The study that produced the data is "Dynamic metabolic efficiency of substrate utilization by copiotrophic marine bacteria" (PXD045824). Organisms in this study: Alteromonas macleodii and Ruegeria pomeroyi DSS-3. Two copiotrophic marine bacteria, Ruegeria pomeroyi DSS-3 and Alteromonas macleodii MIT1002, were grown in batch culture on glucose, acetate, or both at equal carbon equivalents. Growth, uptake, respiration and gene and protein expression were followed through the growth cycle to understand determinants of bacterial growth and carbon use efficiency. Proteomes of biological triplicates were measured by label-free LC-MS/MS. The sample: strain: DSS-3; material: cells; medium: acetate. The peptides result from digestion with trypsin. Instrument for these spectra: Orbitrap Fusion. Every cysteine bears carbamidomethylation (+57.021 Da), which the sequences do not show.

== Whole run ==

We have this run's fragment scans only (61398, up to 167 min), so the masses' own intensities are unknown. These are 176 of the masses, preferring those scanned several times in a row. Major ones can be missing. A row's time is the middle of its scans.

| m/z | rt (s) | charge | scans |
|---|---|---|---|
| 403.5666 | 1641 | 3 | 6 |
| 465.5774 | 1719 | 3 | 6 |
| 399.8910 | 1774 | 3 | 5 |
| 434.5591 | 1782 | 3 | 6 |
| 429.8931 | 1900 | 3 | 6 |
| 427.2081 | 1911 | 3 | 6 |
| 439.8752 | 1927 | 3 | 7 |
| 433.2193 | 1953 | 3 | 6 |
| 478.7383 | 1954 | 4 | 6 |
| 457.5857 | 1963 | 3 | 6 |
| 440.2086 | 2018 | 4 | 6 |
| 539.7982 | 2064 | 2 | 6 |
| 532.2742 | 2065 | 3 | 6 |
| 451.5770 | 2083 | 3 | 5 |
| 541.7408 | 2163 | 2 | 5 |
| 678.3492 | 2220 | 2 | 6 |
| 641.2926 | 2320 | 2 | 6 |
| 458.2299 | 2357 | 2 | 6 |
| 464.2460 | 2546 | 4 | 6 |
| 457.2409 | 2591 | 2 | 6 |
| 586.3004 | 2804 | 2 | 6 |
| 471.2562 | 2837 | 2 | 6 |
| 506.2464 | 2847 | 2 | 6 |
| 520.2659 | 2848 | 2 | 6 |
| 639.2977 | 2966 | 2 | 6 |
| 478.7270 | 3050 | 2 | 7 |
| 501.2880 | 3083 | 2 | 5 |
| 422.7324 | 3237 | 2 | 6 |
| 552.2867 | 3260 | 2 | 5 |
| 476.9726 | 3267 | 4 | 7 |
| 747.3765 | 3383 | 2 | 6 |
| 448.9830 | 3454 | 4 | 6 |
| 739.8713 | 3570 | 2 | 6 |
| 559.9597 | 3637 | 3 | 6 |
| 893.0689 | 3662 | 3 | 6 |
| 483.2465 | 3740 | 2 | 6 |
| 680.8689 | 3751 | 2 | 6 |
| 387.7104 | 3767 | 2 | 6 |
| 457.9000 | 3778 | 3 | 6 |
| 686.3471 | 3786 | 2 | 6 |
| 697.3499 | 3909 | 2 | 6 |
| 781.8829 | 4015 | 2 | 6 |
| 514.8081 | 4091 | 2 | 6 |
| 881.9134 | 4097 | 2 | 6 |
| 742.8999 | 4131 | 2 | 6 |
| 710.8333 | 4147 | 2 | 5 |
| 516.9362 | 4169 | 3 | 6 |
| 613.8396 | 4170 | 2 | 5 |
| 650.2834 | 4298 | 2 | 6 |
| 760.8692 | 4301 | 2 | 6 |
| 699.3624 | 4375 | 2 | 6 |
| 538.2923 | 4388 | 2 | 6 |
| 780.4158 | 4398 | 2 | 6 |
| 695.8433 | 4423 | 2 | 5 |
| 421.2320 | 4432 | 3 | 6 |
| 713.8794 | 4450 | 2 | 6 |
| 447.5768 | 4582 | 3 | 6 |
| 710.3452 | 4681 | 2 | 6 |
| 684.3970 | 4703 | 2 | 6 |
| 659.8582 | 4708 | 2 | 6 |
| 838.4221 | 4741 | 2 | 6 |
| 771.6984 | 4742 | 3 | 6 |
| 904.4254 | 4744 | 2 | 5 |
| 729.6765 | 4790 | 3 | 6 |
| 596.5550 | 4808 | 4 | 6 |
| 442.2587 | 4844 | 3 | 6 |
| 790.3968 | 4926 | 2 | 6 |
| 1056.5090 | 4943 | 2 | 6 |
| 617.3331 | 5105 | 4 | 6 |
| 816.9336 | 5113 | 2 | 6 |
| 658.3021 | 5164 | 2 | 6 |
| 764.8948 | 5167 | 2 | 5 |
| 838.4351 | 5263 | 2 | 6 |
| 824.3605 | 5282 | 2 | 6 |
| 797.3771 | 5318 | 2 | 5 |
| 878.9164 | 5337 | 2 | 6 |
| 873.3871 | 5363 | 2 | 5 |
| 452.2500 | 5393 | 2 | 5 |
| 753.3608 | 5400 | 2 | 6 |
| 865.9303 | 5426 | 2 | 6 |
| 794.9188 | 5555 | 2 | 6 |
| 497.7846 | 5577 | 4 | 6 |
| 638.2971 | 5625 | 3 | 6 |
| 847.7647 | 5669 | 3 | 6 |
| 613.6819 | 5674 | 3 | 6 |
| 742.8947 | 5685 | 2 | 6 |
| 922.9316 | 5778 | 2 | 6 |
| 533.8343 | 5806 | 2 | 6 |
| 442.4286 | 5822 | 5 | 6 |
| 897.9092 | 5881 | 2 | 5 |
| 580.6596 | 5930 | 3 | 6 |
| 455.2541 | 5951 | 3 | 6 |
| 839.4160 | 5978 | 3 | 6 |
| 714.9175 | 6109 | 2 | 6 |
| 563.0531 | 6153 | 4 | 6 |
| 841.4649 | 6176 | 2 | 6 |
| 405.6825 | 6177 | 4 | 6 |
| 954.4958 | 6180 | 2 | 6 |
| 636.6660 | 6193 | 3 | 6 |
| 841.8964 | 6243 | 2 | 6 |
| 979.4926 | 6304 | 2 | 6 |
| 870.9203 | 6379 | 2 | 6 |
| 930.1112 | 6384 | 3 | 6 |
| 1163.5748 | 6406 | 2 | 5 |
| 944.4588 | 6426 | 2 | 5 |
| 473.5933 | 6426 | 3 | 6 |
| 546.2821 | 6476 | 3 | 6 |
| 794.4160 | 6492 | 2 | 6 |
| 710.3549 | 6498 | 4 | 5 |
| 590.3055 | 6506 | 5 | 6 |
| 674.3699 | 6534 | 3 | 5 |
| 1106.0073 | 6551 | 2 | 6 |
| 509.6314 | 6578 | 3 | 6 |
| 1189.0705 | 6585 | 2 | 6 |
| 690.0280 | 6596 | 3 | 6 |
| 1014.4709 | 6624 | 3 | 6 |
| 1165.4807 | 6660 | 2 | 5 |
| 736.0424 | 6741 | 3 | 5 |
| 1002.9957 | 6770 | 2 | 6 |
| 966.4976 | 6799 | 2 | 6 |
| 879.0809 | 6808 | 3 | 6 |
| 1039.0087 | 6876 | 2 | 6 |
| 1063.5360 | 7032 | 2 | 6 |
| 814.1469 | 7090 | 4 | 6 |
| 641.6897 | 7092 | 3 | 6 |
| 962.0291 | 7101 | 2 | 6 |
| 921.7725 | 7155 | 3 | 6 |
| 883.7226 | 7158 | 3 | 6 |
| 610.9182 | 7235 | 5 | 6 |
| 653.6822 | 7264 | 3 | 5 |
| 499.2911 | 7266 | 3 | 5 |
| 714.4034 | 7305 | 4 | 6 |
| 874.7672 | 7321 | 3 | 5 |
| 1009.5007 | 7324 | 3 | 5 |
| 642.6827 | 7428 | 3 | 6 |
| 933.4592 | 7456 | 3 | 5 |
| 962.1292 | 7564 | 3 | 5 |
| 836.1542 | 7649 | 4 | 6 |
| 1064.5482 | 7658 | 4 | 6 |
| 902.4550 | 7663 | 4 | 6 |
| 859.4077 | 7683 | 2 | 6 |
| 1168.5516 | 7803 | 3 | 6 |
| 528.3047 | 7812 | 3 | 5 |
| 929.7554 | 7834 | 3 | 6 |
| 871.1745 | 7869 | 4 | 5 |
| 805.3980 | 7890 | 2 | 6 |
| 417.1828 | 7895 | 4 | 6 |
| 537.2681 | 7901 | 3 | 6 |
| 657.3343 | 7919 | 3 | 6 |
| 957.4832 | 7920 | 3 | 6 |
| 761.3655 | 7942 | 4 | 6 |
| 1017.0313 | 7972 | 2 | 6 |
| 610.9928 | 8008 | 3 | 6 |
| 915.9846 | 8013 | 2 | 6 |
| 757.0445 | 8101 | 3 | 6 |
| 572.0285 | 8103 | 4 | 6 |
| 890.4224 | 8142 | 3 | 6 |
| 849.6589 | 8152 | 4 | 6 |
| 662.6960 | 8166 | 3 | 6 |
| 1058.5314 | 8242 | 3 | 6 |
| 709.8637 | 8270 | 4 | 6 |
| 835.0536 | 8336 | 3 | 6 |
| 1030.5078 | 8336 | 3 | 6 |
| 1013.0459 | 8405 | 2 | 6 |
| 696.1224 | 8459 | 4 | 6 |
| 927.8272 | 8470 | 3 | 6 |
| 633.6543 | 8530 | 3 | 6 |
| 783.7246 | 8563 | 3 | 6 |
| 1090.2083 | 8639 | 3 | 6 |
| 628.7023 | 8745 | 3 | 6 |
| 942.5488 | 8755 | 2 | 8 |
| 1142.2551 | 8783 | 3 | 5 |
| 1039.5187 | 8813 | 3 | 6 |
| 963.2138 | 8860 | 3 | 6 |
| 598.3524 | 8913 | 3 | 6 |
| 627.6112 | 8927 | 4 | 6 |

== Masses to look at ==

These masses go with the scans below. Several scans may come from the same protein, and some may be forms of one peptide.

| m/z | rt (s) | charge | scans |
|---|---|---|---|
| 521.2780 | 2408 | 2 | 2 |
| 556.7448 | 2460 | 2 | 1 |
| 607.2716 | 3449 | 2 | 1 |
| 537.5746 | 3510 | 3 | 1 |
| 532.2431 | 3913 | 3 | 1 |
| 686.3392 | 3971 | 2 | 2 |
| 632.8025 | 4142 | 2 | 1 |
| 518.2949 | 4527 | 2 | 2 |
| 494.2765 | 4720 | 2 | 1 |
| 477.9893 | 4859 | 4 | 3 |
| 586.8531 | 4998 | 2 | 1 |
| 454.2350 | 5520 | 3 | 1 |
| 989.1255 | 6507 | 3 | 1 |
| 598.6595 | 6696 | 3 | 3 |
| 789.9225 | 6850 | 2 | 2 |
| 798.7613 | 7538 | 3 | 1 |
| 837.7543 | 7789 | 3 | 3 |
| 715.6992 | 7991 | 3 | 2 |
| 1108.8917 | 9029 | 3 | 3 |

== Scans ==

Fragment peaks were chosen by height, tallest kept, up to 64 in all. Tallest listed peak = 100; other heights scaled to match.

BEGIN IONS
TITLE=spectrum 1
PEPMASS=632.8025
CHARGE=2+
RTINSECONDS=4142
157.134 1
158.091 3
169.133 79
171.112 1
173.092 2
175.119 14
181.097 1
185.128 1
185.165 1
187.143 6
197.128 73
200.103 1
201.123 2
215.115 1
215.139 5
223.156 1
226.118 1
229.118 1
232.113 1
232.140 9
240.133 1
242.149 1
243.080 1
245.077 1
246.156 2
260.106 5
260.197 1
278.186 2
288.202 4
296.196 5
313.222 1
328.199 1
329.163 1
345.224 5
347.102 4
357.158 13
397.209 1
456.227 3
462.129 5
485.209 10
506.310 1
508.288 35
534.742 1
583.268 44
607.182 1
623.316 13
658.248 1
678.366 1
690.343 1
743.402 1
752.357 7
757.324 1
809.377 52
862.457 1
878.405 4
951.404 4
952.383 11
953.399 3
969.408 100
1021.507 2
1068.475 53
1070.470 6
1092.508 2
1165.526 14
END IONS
Interpreted peaks: 175.119 y1 +R, 232.140 y2 +G, 345.224 y3 +L, 508.288 y4 +Y, 623.316 y5 +D, 752.357 y6 +E, 809.377 y7 +G, 969.408 y8 +C, 485.209 y8++, 1068.475 y9 +V, 534.742 y9++, 1165.526 y10 +P, 583.268 y10++, 197.128 b2 +VP, 296.196 b3 +V, 456.227 b4 +C, 757.324 b7 +GED, 158.091 y1-NH3, 215.115 y2-NH3, 328.199 y3-NH3, 951.404 y8-H2O, 952.383 y8-NH3, 278.186 b3-H2O, 169.133 a2, 171.112 int. LG, 245.077 int. ED, 260.106 int. VC, 347.102 int. CGE, 357.158 int. PVC, 462.129 int. CGED, 658.248 int. PVCGED
Proposed peptide: VPVCGEDYLGR
Estimated confidence: 0.99

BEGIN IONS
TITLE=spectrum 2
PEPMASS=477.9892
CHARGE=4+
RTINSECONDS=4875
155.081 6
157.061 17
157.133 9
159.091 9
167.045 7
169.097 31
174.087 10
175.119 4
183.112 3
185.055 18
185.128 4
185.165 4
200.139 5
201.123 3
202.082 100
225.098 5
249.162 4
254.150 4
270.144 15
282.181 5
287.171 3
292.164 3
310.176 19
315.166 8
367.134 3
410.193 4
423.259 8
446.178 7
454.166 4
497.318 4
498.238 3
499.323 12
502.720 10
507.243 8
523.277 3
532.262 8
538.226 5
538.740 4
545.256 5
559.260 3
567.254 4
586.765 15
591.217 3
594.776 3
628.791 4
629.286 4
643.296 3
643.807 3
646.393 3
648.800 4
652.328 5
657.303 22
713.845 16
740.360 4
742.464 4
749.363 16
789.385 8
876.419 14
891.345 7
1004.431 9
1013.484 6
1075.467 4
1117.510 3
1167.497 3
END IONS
Interpreted peaks: 310.176 y2 +YK, 423.259 y3 +L, 652.328 y5 +ND, 789.385 y6 +H, 876.419 y7 +S, 1013.484 y8 +H, 507.243 y8++, 628.791 y10++ +GW, 657.303 y11++ +G, 713.845 y12++ +L, 749.363 y13++ +A, 532.262 y14+++ +P, 202.082 b2 +SN, 315.166 b3 +I, 292.164 y2-H2O, 498.238 y8-H2O++, 740.360 y13-H2O++, 185.055 b2-NH3, 174.087 a2, 287.171 a3, 157.133 int. AL-CO, 169.097 int. PA, 185.128 int. AL, 225.098 int. HS, 282.181 int. IPA, 367.134 int. HND, 454.166 int. SHND, 159.091 W immonium
Proposed peptide: SNIPALGGWHSHNDLYK
Estimated confidence: 0.99

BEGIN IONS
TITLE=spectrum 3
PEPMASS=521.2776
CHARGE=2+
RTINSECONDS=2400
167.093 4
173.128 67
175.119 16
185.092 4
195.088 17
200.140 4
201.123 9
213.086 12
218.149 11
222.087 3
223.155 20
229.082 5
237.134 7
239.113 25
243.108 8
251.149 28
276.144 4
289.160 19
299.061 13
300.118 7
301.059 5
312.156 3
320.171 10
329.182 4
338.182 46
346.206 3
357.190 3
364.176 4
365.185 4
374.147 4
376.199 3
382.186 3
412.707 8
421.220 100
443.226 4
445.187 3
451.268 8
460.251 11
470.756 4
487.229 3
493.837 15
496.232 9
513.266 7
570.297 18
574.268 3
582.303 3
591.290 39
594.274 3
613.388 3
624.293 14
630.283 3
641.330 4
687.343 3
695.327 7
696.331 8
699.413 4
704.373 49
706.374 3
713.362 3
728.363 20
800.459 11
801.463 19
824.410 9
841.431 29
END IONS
Interpreted peaks: 218.149 y2 +AK, 346.206 y3 +Q, 460.251 y4 +N, 591.290 y5 +M, 704.373 y6 +L, 841.431 y7 +H, 421.220 y7++, 470.756 y8++ +V, 201.123 b2 +TV, 338.182 b3 +H, 451.268 b4 +L, 582.303 b5 +M, 824.410 b7 +NQ, 412.707 b7++, 200.140 y2-H2O, 329.182 y3-NH3, 443.226 y4-NH3, 574.268 y5-NH3, 687.343 y6-NH3, 320.171 b3-H2O, 173.128 a2, 223.155 int. HL-CO, 237.134 int. VH, 243.108 int. NQ, 251.149 int. HL, 374.147 int. MNQ, 445.187 int. MNQA, 487.229 int. LMNQ, 496.232 int. HLMN
Proposed peptide: TVHLMNQAK
Estimated confidence: 0.99

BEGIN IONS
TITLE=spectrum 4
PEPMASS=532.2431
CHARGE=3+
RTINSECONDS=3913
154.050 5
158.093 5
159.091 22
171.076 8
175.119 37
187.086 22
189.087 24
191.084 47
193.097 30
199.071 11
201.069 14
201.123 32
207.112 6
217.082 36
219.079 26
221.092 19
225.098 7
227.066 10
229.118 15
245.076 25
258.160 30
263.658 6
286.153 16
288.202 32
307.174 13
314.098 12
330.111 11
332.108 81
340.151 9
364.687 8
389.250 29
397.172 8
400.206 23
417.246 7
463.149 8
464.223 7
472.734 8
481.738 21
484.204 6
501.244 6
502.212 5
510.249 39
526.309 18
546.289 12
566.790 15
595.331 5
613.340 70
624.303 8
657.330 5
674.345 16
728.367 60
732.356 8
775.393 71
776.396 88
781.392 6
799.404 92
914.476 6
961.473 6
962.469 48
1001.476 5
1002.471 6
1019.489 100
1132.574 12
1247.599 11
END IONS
Interpreted peaks: 175.119 y1 +R, 288.202 y2 +I, 389.250 y3 +T, 526.309 y4 +H, 263.658 y4++, 613.340 y5 +S, 307.174 y5++, 728.367 y6 +D, 364.687 y6++, 799.404 y7 +A, 400.206 y7++, 962.469 y8 +Y, 481.738 y8++, 1019.489 y9 +G, 510.249 y9++, 1132.574 y10 +L, 566.790 y10++, 1247.599 y11 +D, 624.303 y11++, 219.079 b2 +MS, 463.149 b4 +ED, 158.093 y1-NH3, 595.331 y5-H2O, 781.392 y7-H2O, 472.734 y8-H2O++, 1001.476 y9-H2O, 1002.471 y9-NH3, 501.244 y9-H2O++, 201.069 b2-H2O, 330.111 b3-H2O, 191.084 a2, 189.087 int. SE-CO, 193.097 int. GY-CO, 199.071 int. SE-H2O, 201.123 int. DL-CO, 217.082 int. SE, 221.092 int. GY, 225.098 int. SH, 227.066 int. ED-H2O, 229.118 int. DL, 245.076 int. ED, 314.098 int. SED-H2O, 332.108 int. SED
Proposed peptide: MSEDLGYADSHTIR
Estimated confidence: 0.99
Probable second peptide in the scan: VWTQEELR/2 at m/z 530.77, with 286.153 b2, 417.246 y3, 546.289 y4, 674.345 y5, 775.393 y6, 961.473 y7

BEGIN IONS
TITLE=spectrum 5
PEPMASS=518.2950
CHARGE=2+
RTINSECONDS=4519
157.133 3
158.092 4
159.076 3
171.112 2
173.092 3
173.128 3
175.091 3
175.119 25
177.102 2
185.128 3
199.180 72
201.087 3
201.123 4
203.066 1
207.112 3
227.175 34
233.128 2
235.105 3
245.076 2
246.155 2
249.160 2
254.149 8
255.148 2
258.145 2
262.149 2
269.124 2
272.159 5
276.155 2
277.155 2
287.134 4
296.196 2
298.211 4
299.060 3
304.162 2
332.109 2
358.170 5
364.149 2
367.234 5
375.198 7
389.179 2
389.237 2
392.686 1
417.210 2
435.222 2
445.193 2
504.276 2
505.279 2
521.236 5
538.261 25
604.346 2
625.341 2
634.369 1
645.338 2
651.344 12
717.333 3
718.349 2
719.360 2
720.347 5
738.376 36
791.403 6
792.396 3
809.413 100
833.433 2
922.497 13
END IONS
Interpreted peaks: 175.119 y1 +R, 304.162 y2 +E, 375.198 y3 +A, 538.261 y4 +Y, 651.344 y5 +I, 738.376 y6 +S, 809.413 y7 +A, 922.497 y8 +L, 227.175 b2 +LL, 298.211 b3 +A, 158.092 y1-NH3, 287.134 y2-NH3, 358.170 y3-NH3, 521.236 y4-NH3, 791.403 y7-H2O, 367.234 b4-H2O, 199.180 a2, 157.133 int. LA-CO, 159.076 int. AS, 173.092 int. AE-CO, 173.128 int. SI-CO, 185.128 int. LA, 201.087 int. AE, 201.123 int. SI, 249.160 int. IY-CO, 254.149 int. LAS-H2O, 272.159 int. LAS, 277.155 int. IY, 364.149 int. YAE, 435.222 int. ASIY
Proposed peptide: LLASIYAER
Estimated confidence: 0.99

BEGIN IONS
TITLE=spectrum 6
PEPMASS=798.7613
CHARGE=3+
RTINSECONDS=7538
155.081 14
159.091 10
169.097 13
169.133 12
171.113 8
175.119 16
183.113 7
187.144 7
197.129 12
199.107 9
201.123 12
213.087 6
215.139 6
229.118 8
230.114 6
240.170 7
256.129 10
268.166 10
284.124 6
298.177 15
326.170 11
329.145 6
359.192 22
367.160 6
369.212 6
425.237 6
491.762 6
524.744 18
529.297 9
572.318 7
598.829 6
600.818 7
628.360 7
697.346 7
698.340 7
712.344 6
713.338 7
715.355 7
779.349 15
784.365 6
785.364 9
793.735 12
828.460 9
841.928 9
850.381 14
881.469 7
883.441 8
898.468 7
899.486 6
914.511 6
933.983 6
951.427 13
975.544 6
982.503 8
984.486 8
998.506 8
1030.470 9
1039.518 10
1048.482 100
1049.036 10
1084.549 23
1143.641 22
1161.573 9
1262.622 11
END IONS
Interpreted peaks: 359.192 y3 +PDK, 529.297 y5 +GL, 628.360 y6 +V, 975.544 y9 +FSI, 1143.641 y11 +PA, 572.318 y11++, 197.129 b2 +PV, 326.170 b3 +E, 425.237 b4 +V, 713.338 b6 +QC, 784.365 b7 +A, 883.441 b8 +V, 984.486 b9 +T, 169.133 a2, 298.177 a3, 256.129 int. TPG, 268.166 int. PGL, 369.212 int. AVTP
Proposed peptide: PVEVQCAVTPGLPAFSIVGLPDK
Estimated confidence: 0.99

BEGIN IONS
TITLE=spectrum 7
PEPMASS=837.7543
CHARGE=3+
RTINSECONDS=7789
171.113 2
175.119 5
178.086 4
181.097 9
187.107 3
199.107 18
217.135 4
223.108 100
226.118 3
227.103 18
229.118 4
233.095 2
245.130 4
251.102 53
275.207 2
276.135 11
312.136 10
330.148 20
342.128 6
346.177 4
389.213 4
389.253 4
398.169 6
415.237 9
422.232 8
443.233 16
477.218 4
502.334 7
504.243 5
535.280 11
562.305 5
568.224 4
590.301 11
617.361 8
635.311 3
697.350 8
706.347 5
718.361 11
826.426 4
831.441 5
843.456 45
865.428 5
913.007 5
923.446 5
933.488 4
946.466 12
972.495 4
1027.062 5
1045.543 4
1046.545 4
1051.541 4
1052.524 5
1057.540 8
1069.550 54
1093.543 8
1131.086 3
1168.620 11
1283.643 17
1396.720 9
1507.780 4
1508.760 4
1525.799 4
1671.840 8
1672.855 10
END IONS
Interpreted peaks: 275.207 y2 +KK, 389.253 y3 +N, 502.334 y4 +L, 617.361 y5 +D, 843.456 y7 +PE, 422.232 y7++, 972.495 y8 +E, 1069.550 y9 +P, 535.280 y9++, 1168.620 y10 +V, 1283.643 y11 +D, 1396.720 y12 +I, 1671.840 y14 +FQ, 1057.540 y18++, 1131.086 y19++ +F, 251.102 b2 +SY, 398.169 b3 +F, 826.426 y7-NH3, 1051.541 y9-H2O, 1052.524 y9-NH3, 233.095 b2-H2O, 477.218 b4-H2O, 223.108 a2, 171.113 int. PT-CO, 181.097 int. PT-H2O, 199.107 int. PT, 217.135 int. FP-CO, 227.103 int. PE, 229.118 int. ID, 245.130 int. FP, 276.135 int. FQ, 312.136 int. PTM-H2O, 330.148 int. PTM, 342.128 int. PED, 346.177 int. FPT, 443.233 int. PTMI, 504.243 int. FQID, 568.224 int. PEPED, 590.301 int. PTMIF, 697.350 int. PEDLNK, 718.361 int. PTMIFQ, 1672.855 y14 13C
Proposed peptide: SYFPTMIFQIDVPEPEDLNKK
Estimated confidence: 0.99

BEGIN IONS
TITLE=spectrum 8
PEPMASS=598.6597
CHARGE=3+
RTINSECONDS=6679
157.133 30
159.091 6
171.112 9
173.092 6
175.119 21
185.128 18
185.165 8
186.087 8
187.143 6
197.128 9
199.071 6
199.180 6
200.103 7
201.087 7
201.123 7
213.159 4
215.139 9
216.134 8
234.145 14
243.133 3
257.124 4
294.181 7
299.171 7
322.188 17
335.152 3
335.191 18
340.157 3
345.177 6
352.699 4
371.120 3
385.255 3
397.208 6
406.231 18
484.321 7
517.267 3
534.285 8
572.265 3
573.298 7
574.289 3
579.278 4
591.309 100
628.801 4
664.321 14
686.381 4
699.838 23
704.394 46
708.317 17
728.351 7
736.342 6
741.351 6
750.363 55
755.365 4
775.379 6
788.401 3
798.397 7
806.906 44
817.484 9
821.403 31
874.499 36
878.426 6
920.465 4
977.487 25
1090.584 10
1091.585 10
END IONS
Interpreted peaks: 234.145 y2 +SK, 335.191 y3 +T, 406.231 y4 +A, 534.285 y5 +Q, 591.309 y6 +G, 704.394 y7 +I, 352.699 y7++, 817.484 y8 +L, 874.499 y9 +G, 216.134 b2 +SK, 345.177 b3 +E, 173.092 b3++, 579.278 b5 +YA, 708.317 b6 +E, 821.403 b7 +L, 920.465 b8 +V, 977.487 b9 +G, 1090.584 b10 +L, 517.267 y5-NH3, 573.298 y6-H2O, 574.289 y6-NH3, 686.381 y7-H2O, 171.112 int. GL, 185.165 int. LV-CO, 186.087 int. GQ, 200.103 int. QA, 201.087 int. AE, 213.159 int. LV, 215.139 int. EL-CO, 243.133 int. EL, 257.124 int. GQA, 299.171 int. IGQ, 1091.585 b10 13C
Proposed peptide: SKEYAELVGLIGQATSK
Estimated confidence: 0.99

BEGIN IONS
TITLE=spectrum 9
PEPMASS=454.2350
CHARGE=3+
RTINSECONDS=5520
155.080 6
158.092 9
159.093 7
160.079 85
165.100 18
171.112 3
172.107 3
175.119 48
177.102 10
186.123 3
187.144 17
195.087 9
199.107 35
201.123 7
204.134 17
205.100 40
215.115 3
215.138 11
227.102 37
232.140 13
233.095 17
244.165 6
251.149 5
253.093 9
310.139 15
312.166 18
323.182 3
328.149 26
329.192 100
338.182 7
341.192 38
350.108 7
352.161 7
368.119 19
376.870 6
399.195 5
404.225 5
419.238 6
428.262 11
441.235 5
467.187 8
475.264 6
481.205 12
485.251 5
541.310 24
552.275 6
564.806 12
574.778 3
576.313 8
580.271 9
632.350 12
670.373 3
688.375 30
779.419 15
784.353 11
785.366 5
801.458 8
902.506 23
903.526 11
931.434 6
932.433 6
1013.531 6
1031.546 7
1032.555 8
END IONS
Interpreted peaks: 204.134 y2 +GK, 341.192 y3 +H, 541.310 y5 +SL, 688.375 y6 +F, 801.458 y7 +L, 902.506 y8 +T, 1031.546 y9 +E, 564.806 y10++ +P, 376.870 y10+++, 233.095 b2 +MT, 186.123 y2-H2O, 323.182 y3-H2O, 1013.531 y9-H2O, 205.100 a2, 310.139 int. TPE-H2O, 328.149 int. TPE, 338.182 int. SLH, 441.235 int. PETL, 485.251 int. FSLH, 1032.555 y9 13C
Proposed peptide: MTPETLFSLHGK
Estimated confidence: 0.99
Probable second peptide in the scan: IDDHVFGFVPGR/3 at m/z 453.57, with 175.119 y1, 232.140 y2, 329.192 y3, 428.262 y4, 481.205 b4, 580.271 b5, 632.350 y6, 779.419 y7, 931.434 b8

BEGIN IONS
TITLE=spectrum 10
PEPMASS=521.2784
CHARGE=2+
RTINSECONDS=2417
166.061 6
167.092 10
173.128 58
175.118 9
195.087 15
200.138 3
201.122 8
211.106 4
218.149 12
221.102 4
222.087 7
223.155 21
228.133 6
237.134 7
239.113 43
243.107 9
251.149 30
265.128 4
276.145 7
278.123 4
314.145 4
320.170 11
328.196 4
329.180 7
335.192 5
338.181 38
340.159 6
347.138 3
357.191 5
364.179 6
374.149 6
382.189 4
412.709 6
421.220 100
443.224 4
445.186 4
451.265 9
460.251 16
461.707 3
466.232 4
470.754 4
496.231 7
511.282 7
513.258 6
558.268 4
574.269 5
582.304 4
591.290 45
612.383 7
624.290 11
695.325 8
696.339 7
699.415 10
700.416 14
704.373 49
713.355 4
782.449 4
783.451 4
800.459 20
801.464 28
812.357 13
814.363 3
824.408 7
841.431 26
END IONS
Same precursor as scan 3 and at about the same time. The peaks in common include that scan's b7++, y2, y4, y5, y6, y7, y7++ and y8++.
Interpreted peaks: 218.149 y2 +AK, 460.251 y4 +NQ, 591.290 y5 +M, 704.373 y6 +L, 841.431 y7 +H, 421.220 y7++, 470.754 y8++ +V, 201.122 b2 +TV, 338.181 b3 +H, 451.265 b4 +L, 582.304 b5 +M, 824.408 b7 +NQ, 412.709 b7++, 200.138 y2-H2O, 328.196 y3-H2O, 329.180 y3-NH3, 443.224 y4-NH3, 574.269 y5-NH3, 320.170 b3-H2O, 173.128 a2, 223.155 int. HL-CO, 237.134 int. VH, 243.107 int. NQ, 251.149 int. HL, 314.145 int. NQA, 374.149 int. MNQ, 382.189 int. HLM, 445.186 int. MNQA, 496.231 int. HLMN
Proposed peptide: TVHLMNQAK
Estimated confidence: 0.99

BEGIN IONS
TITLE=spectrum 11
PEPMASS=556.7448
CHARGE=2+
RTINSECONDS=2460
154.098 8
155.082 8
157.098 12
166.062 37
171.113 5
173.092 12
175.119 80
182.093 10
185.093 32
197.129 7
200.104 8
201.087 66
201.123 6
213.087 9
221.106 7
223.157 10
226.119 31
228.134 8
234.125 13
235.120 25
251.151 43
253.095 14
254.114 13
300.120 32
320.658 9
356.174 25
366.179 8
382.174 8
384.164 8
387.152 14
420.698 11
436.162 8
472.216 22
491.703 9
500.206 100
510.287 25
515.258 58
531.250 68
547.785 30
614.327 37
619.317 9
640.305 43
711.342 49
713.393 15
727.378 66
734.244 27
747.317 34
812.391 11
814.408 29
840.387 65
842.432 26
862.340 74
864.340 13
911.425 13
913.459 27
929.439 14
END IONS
Interpreted peaks: nothing assigned
Proposed peptide: no peptide assigned

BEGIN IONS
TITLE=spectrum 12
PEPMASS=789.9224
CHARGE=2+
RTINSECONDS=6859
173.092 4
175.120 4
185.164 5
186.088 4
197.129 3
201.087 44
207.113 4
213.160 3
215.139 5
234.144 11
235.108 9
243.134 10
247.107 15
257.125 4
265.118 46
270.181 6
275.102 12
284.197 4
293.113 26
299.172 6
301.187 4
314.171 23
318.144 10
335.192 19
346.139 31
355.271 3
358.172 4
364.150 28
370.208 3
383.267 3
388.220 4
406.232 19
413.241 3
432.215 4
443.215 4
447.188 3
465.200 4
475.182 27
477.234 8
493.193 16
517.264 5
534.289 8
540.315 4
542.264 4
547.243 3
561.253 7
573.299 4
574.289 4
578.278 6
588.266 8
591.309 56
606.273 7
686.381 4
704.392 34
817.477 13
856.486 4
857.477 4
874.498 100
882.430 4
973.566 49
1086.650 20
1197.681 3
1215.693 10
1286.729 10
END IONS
Relative to scan 8, the neutral mass is about 215.13 Da lighter. The peaks in common include scan 8's y2, y3, y4, y5, y6, y7, y8 and y9. Shifted by that mass: that scan's b5 to 364.150 (b3 here), b6 to 493.193 (b4 here), b7 to 606.273 (b5 here).
Interpreted peaks: 234.144 y2 +SK, 335.192 y3 +T, 406.232 y4 +A, 534.289 y5 +Q, 591.309 y6 +G, 704.392 y7 +I, 817.477 y8 +L, 874.498 y9 +G, 973.566 y10 +V, 1086.650 y11 +L, 1215.693 y12 +E, 1286.729 y13 +A, 293.113 b2 +EY, 364.150 b3 +A, 493.193 b4 +E, 606.273 b5 +L, 388.220 y4-H2O, 517.264 y5-NH3, 573.299 y6-H2O, 686.381 y7-H2O, 856.486 y9-H2O, 857.477 y9-NH3, 1197.681 y12-H2O, 275.102 b2-H2O, 346.139 b3-H2O, 475.182 b4-H2O, 588.266 b5-H2O, 265.118 a2, 465.200 a4, 578.278 a5, 173.092 int. AT, 185.164 int. LV-CO, 186.088 int. GQ, 201.087 int. AE, 207.113 int. YA-CO, 213.160 int. LV, 215.139 int. EL-CO, 235.108 int. YA, 243.134 int. EL, 257.125 int. GQA, 270.181 int. LVG, 284.197 int. GLI, 299.172 int. IGQ, 314.171 int. AEL, 358.172 int. GQAT, 370.208 int. IGQA, 383.267 int. LVGL, 413.241 int. AELV, 477.234 int. YAEL
Proposed peptide: EYAELVGLIGQATSK
Estimated confidence: 0.99

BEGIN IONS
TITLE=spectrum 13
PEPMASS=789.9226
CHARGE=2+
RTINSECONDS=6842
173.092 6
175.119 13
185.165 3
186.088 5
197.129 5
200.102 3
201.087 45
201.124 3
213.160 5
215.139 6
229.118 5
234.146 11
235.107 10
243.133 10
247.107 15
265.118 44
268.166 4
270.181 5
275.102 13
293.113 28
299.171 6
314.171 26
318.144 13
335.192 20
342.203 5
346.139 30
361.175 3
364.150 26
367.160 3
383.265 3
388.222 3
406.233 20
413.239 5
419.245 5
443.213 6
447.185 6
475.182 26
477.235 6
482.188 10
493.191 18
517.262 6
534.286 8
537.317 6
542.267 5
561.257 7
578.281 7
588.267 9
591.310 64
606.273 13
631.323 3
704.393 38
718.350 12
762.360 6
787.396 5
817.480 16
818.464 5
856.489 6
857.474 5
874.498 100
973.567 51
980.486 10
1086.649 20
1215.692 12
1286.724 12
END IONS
The same precursor as scan 12 and at about the same time. Recurring here: that scan's y6, y7, y8, y9, y10, y11, y12 and y13.
Interpreted peaks: 234.146 y2 +SK, 335.192 y3 +T, 406.233 y4 +A, 534.286 y5 +Q, 591.310 y6 +G, 704.393 y7 +I, 817.480 y8 +L, 874.498 y9 +G, 973.567 y10 +V, 1086.649 y11 +L, 1215.692 y12 +E, 1286.724 y13 +A, 293.113 b2 +EY, 364.150 b3 +A, 493.191 b4 +E, 606.273 b5 +L, 762.360 b7 +VG, 388.222 y4-H2O, 517.262 y5-NH3, 856.489 y9-H2O, 857.474 y9-NH3, 275.102 b2-H2O, 346.139 b3-H2O, 475.182 b4-H2O, 588.267 b5-H2O, 265.118 a2, 578.281 a5, 173.092 int. AT, 185.165 int. LV-CO, 186.088 int. GQ, 200.102 int. QA, 201.087 int. AE, 213.160 int. LV, 215.139 int. EL-CO, 235.107 int. YA, 243.133 int. EL, 270.181 int. LVG, 299.171 int. IGQ, 314.171 int. AEL, 342.203 int. ELV, 383.265 int. LVGL, 413.239 int. AELV, 477.235 int. YAEL
Proposed peptide: EYAELVGLIGQATSK
Estimated confidence: 0.99

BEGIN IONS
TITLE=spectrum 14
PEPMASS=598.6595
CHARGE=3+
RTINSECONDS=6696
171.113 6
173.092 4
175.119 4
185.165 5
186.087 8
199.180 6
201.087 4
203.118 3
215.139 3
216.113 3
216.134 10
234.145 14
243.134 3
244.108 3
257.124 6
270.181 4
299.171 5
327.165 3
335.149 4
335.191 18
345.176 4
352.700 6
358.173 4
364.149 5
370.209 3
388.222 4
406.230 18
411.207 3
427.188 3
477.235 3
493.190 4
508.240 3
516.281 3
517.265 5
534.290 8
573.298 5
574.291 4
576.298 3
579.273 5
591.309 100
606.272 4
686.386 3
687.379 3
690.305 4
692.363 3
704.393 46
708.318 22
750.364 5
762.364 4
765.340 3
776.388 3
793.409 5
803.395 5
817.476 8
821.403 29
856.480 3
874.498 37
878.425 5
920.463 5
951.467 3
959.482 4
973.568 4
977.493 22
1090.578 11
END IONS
Same precursor as scan 8 and at about the same time. Shared peaks include scan 8's y3, y4, y5, y6, y7, y7++, y8 and y9.
Interpreted peaks: 234.145 y2 +SK, 335.191 y3 +T, 406.230 y4 +A, 534.290 y5 +Q, 591.309 y6 +G, 704.393 y7 +I, 352.700 y7++, 817.476 y8 +L, 874.498 y9 +G, 973.568 y10 +V, 216.134 b2 +SK, 345.176 b3 +E, 173.092 b3++, 508.240 b4 +Y, 579.273 b5 +A, 708.318 b6 +E, 821.403 b7 +L, 411.207 b7++, 920.463 b8 +V, 977.493 b9 +G, 1090.578 b10 +L, 388.222 y4-H2O, 516.281 y5-H2O, 517.265 y5-NH3, 573.298 y6-H2O, 686.386 y7-H2O, 856.480 y9-H2O, 327.165 b3-H2O, 690.305 b6-H2O, 803.395 b7-H2O, 959.482 b9-H2O, 793.409 a7, 171.113 int. GL, 186.087 int. GQ, 201.087 int. AE, 215.139 int. EL-CO, 243.134 int. EL, 257.124 int. GQA, 270.181 int. LVG, 299.171 int. IGQ, 358.173 int. GQAT, 364.149 int. EYA, 370.209 int. IGQA, 477.235 int. YAEL, 493.190 int. EYAE
Proposed peptide: SKEYAELVGLIGQATSK
Estimated confidence: 0.99

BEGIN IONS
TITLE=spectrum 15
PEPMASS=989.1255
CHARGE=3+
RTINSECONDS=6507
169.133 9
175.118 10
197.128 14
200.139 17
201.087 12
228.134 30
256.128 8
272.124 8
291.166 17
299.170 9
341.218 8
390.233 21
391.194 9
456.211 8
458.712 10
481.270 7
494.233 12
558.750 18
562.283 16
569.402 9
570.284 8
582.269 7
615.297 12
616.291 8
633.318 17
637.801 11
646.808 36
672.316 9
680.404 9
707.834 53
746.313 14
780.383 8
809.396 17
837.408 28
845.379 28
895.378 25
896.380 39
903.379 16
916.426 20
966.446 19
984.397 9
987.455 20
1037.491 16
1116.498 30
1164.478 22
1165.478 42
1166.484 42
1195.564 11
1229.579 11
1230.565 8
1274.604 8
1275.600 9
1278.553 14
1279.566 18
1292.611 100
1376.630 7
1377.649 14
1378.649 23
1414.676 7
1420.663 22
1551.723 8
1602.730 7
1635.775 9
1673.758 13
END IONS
Interpreted peaks: 291.166 y3 +GSK, 390.233 y4 +V, 562.283 y6 +GD, 633.318 y7 +A, 780.383 y8 +F, 837.408 y9 +G, 966.446 y10 +E, 1037.491 y11 +A, 1195.564 y13 +GT, 1292.611 y14 +P, 646.808 y14++, 1420.663 y16 +GA, 1551.723 y17 +M, 746.313 b7, 845.379 b8 +V, 916.426 b9 +A, 458.712 b9++, 987.455 b10 +A, 494.233 b10++, 1116.498 b11 +E, 558.750 b11++, 1229.579 b12 +L, 615.297 b12++, 672.316 b13++ +N, 1414.676 b14 +A, 707.834 b14++, 1602.730 b16 +MG, 1673.758 b17 +A, 616.291 y7-NH3, 1274.604 y14-H2O, 1275.600 y14-NH3, 637.801 y14-H2O++, 1279.566 b27-H2O++, 200.139 int. LN-CO, 201.087 int. EA, 228.134 int. LN, 256.128 int. PGT, 272.124 int. AAE, 299.170 int. LNA, 456.211 int. PGTAE
Proposed peptide: KGEACEAVAAELNAMGAPGTAEGFAGDVGSK
Estimated confidence: 0.99

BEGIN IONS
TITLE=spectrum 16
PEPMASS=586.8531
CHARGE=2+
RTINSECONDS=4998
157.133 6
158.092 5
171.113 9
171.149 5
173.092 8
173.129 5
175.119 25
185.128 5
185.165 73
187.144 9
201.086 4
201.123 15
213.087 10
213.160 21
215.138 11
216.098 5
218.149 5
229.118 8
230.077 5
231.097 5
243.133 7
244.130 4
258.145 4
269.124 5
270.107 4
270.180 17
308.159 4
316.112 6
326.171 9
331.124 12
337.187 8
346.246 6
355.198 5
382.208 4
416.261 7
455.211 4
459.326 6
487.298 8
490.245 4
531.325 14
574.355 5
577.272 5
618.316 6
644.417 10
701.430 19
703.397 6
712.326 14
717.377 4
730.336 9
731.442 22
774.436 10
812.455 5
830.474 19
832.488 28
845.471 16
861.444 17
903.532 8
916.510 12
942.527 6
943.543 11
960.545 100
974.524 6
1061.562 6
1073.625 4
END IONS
Interpreted peaks: 175.119 y1 +R, 531.325 y5, 731.442 y7 +SL, 832.488 y8 +T, 903.532 y9 +A, 960.545 y10 +G, 1073.625 y11 +I, 213.160 b2 +VI, 270.180 b3 +G, 158.092 y1-NH3, 942.527 y10-H2O, 185.165 a2, 171.113 int. IG, 173.092 int. AT, 173.129 int. SL-CO, 201.123 int. SL, 258.145 int. SAV
Proposed peptide: VIGATSLSAVVR
Estimated confidence: 0.99
Probable second peptide in the scan: QGTITNDLAAAEDLKAK/3 at m/z 586.98, with 218.149 y2, 346.246 y3, 459.326 y4, 574.355 y5, 703.397 y6, 730.336 b7, 774.436 y7, 845.471 y8, 916.510 y9

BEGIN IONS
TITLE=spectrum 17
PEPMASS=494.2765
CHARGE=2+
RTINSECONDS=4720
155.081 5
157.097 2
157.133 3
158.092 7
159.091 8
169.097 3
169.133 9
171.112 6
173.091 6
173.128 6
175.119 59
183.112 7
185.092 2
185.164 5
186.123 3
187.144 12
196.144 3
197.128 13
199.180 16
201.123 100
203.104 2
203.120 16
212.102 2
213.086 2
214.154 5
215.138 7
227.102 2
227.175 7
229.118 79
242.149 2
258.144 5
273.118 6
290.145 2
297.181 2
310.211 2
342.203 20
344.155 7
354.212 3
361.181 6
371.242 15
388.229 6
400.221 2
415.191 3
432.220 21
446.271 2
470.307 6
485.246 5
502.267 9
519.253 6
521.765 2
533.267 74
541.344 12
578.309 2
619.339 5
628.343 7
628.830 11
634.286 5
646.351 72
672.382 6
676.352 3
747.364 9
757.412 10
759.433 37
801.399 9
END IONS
Interpreted peaks: 175.119 y1 +R, 290.145 y2 +D, 361.181 y3 +A, 432.220 y4 +A, 533.267 y5 +T, 646.351 y6 +L, 759.433 y7 +L, 229.118 b2 +DL, 342.203 b3 +L, 158.092 y1-NH3, 273.118 y2-NH3, 344.155 y3-NH3, 415.191 y4-NH3, 628.343 y6-H2O, 201.123 a2, 155.081 int. TA-H2O, 173.091 int. TA, 187.144 int. LT-CO, 197.128 int. LT-H2O, 199.180 int. LL-CO, 215.138 int. LT, 227.175 int. LL
Proposed peptide: DLLLTAADR
Estimated confidence: 0.99

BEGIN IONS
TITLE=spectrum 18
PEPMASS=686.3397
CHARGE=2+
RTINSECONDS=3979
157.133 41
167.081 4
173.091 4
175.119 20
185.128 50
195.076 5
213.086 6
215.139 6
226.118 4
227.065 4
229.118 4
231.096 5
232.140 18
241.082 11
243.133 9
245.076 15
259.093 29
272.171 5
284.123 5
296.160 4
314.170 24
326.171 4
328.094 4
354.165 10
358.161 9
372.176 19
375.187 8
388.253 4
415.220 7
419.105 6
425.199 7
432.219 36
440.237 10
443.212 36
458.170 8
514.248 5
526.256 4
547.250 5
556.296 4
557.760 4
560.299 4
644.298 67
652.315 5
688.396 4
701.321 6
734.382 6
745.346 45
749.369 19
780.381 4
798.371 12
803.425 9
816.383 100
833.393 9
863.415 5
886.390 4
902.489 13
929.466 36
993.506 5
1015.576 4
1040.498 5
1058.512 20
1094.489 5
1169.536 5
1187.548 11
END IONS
Interpreted peaks: 175.119 y1 +R, 232.140 y2 +G, 432.219 y4 +AE, 547.250 y5 +D, 644.298 y6 +P, 745.346 y7 +T, 816.383 y8 +A, 929.466 y9 +I, 1058.512 y10 +E, 1187.548 y11 +E, 185.128 b2 +AL, 314.170 b3 +E, 443.212 b4 +E, 556.296 b5 +I, 798.371 y8-H2O, 1040.498 y10-H2O, 1169.536 y11-H2O, 296.160 b3-H2O, 425.199 b4-H2O, 157.133 a2, 415.220 a4, 173.091 int. AT, 213.086 int. PD, 215.139 int. LE-CO, 231.096 int. EE-CO, 241.082 int. EE-H2O, 243.133 int. LE, 259.093 int. EE, 284.123 int. PDA, 354.165 int. LEE-H2O, 372.176 int. LEE
Proposed peptide: ALEEIATPDAEGR
Estimated confidence: 0.99

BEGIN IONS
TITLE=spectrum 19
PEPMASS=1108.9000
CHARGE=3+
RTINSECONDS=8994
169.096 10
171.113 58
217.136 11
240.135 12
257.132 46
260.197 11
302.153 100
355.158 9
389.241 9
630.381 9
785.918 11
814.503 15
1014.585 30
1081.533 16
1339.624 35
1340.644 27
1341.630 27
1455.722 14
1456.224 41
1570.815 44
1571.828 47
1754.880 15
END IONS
Interpreted peaks: nothing assigned
Proposed peptide: not identified

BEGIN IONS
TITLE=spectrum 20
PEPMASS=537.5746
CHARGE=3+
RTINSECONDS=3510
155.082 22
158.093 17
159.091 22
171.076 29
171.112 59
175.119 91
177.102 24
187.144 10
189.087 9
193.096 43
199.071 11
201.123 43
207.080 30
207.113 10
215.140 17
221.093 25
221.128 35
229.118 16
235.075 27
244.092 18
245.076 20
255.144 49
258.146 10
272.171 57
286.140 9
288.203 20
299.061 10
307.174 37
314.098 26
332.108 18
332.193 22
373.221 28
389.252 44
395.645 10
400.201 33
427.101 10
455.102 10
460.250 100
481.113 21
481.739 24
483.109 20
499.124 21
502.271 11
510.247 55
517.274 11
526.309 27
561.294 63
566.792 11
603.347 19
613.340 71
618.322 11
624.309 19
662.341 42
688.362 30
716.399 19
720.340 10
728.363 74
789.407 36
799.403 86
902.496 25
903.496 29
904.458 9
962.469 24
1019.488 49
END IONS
Compared with scan 4, the neutral mass is about 15.99 Da heavier. Recurring here: scan 4's y7, y7++, y8, y8++, y9, y9++, y10++ and y11++. Shifted by that mass: scan 4's b2 to 235.075.
Interpreted peaks: 175.119 y1 +R, 288.203 y2 +I, 389.252 y3 +T, 526.309 y4 +H, 613.340 y5 +S, 307.174 y5++, 728.363 y6 +D, 799.403 y7 +A, 400.201 y7++, 962.469 y8 +Y, 481.739 y8++, 1019.488 y9 +G, 510.247 y9++, 566.792 y10++ +L, 624.309 y11++ +D, 235.075 b2 +M[Oxidation]S, 158.093 y1-NH3, 255.144 y4-NH3++, 171.076 b2-CH4SO, 207.080 a2, 187.144 int. TI-CO, 193.096 int. GY-CO, 201.123 int. DL-CO, 215.140 int. TI, 221.093 int. GY, 229.118 int. DL, 245.076 int. ED, 286.140 int. DLG, 314.098 int. SED-H2O, 332.108 int. SED
Proposed peptide: M[Oxidation]SEDLGYADSHTIR
Estimated confidence: 0.99
Probable second peptide in the scan: AVLTDIQQGK/2 at m/z 536.80, with 171.112 b2, 332.193 y3, 460.250 y4, 688.362 y6, 789.407 y7, 902.496 y8

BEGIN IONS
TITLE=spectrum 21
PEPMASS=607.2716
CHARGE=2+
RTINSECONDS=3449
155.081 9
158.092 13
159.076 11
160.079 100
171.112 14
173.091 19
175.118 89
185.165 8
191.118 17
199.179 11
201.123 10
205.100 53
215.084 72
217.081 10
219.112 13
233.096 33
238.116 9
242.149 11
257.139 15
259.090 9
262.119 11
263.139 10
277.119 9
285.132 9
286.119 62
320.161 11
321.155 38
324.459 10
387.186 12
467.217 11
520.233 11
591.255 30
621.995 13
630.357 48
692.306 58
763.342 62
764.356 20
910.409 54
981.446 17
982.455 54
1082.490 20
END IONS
Interpreted peaks: 591.255 y5, 692.306 y6 +T, 763.342 y7 +A, 910.409 y8 +F, 981.446 y9 +A, 1082.490 y10 +T, 233.096 b2 +MT, 387.186 y3-H2O, 215.084 b2-H2O, 286.119 b3-H2O, 205.100 a2, 155.081 int. TA-H2O, 173.091 int. TA, 191.118 int. AF-CO, 219.112 int. AF, 259.090 int. EE, 320.161 int. TAF
Proposed peptide: MTAFATADEEK
Estimated confidence: 0.99

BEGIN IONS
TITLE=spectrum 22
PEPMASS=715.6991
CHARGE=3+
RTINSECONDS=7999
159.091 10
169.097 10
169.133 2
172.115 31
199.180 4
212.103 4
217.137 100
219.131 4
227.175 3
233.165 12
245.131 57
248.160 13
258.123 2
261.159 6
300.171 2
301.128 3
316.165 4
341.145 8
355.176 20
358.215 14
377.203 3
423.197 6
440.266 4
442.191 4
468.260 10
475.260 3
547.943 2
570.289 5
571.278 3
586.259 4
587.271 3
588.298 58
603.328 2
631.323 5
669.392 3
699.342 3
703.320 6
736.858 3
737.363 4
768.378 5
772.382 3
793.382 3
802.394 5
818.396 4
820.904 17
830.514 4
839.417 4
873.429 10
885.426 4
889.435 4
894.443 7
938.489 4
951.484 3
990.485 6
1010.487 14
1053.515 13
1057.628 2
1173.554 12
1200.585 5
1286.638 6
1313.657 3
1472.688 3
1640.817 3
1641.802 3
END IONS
Interpreted peaks: 248.160 y2 +TK, 377.203 y3 +E, 588.298 y5 +PN, 703.320 y6 +D, 802.394 y7 +V, 873.429 y8 +A, 1010.487 y9 +H, 1173.554 y10 +Y, 587.271 y10++, 1286.638 y11 +L, 736.858 y12++ +W, 772.382 y13++ +A, 1640.817 y14 +P, 820.904 y14++, 894.443 y15++ +F, 245.131 b2 +MI, 358.215 b3 +I, 570.289 y5-H2O, 571.278 y5-NH3, 885.426 y15-H2O++, 217.137 a2, 169.097 int. PA, 199.180 int. II-CO, 212.103 int. PN, 227.175 int. II, 233.165 int. IF-CO, 258.123 int. AW, 261.159 int. IF, 300.171 int. WL, 301.128 int. YH, 316.165 int. FPA, 341.145 int. PNE, 355.176 int. PAW, 423.197 int. HAVD, 442.191 int. PNET, 468.260 int. PAWL, 631.323 int. PAWLY, 768.378 int. PAWLYH, 159.091 W immonium, 737.363 y12++ 13C
Proposed peptide: MIIFPAWLYHAVDPNETK
Estimated confidence: 0.99

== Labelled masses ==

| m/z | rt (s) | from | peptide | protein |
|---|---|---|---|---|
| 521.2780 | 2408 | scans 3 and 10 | TVHLMNQAK | Uncharacterized protein (Q5LRX5) |
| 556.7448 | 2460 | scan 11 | unlabelled | - |
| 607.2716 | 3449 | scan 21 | MTAFATADEEK | Oxidoreductase, short chain dehydrogenase/reductase family (Q5LS04) |
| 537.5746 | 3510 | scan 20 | M[Oxidation]SEDLGYADSHTIR | Uncharacterized protein (Q5LRX5) |
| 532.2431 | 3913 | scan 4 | MSEDLGYADSHTIR | Uncharacterized protein (Q5LRX5) |
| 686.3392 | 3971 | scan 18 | ALEEIATPDAEGR | comM |
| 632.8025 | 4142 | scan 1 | VPVCGEDYLGR | comM |
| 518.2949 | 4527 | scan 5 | LLASIYAER | Uncharacterized protein (Q5LRX5) |
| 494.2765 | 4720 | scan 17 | DLLLTAADR | comM |
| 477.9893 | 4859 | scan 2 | SNIPALGGWHSHNDLYK | Uncharacterized protein (Q5LRX5) |
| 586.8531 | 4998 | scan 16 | VIGATSLSAVVR | comM |
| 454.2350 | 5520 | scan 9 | MTPETLFSLHGK | Oxidoreductase, short chain dehydrogenase/reductase family (Q5LS04) |
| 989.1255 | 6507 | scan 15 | KGEACEAVAAELNAMGAPGTAEGFAGDVGSK | Oxidoreductase, short chain dehydrogenase/reductase family (Q5LS04) |
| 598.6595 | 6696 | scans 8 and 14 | SKEYAELVGLIGQATSK | Uncharacterized protein (Q5LRX5) |
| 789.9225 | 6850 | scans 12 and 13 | EYAELVGLIGQATSK | Uncharacterized protein (Q5LRX5) |
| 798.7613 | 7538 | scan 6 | PVEVQCAVTPGLPAFSIVGLPDK | comM |
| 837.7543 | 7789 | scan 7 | SYFPTMIFQIDVPEPEDLNKK | Uncharacterized protein (Q5LRX5) |
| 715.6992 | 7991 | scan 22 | MIIFPAWLYHAVDPNETK | Uncharacterized protein (Q5LRX5) |
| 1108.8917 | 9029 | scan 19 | unlabelled | - |

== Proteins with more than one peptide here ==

- Scans 1, 6, 16, 17 and 18: 5 peptides of Uncharacterized protein YifB (comM, Q5LWE0). These scans cover residues 17-39, 153-164, 361-371 and 437-458 of its 504 residues.
- Scans 2, 3, 4, 5, 7, 8, 10, 12, 13, 14, 20 and 22: 8 peptides of Uncharacterized protein (SPO1996, Q5LRX5). These scans cover residues 78-107, 117-164, 211-219 and 243-260 of its 281 residues.
- Scans 9, 15 and 21: 3 peptides of Oxidoreductase, short chain dehydrogenase/reductase family (SPO1966, Q5LS04). These scans cover residues 1-12, 44-74 and 204-214 of its 272 residues.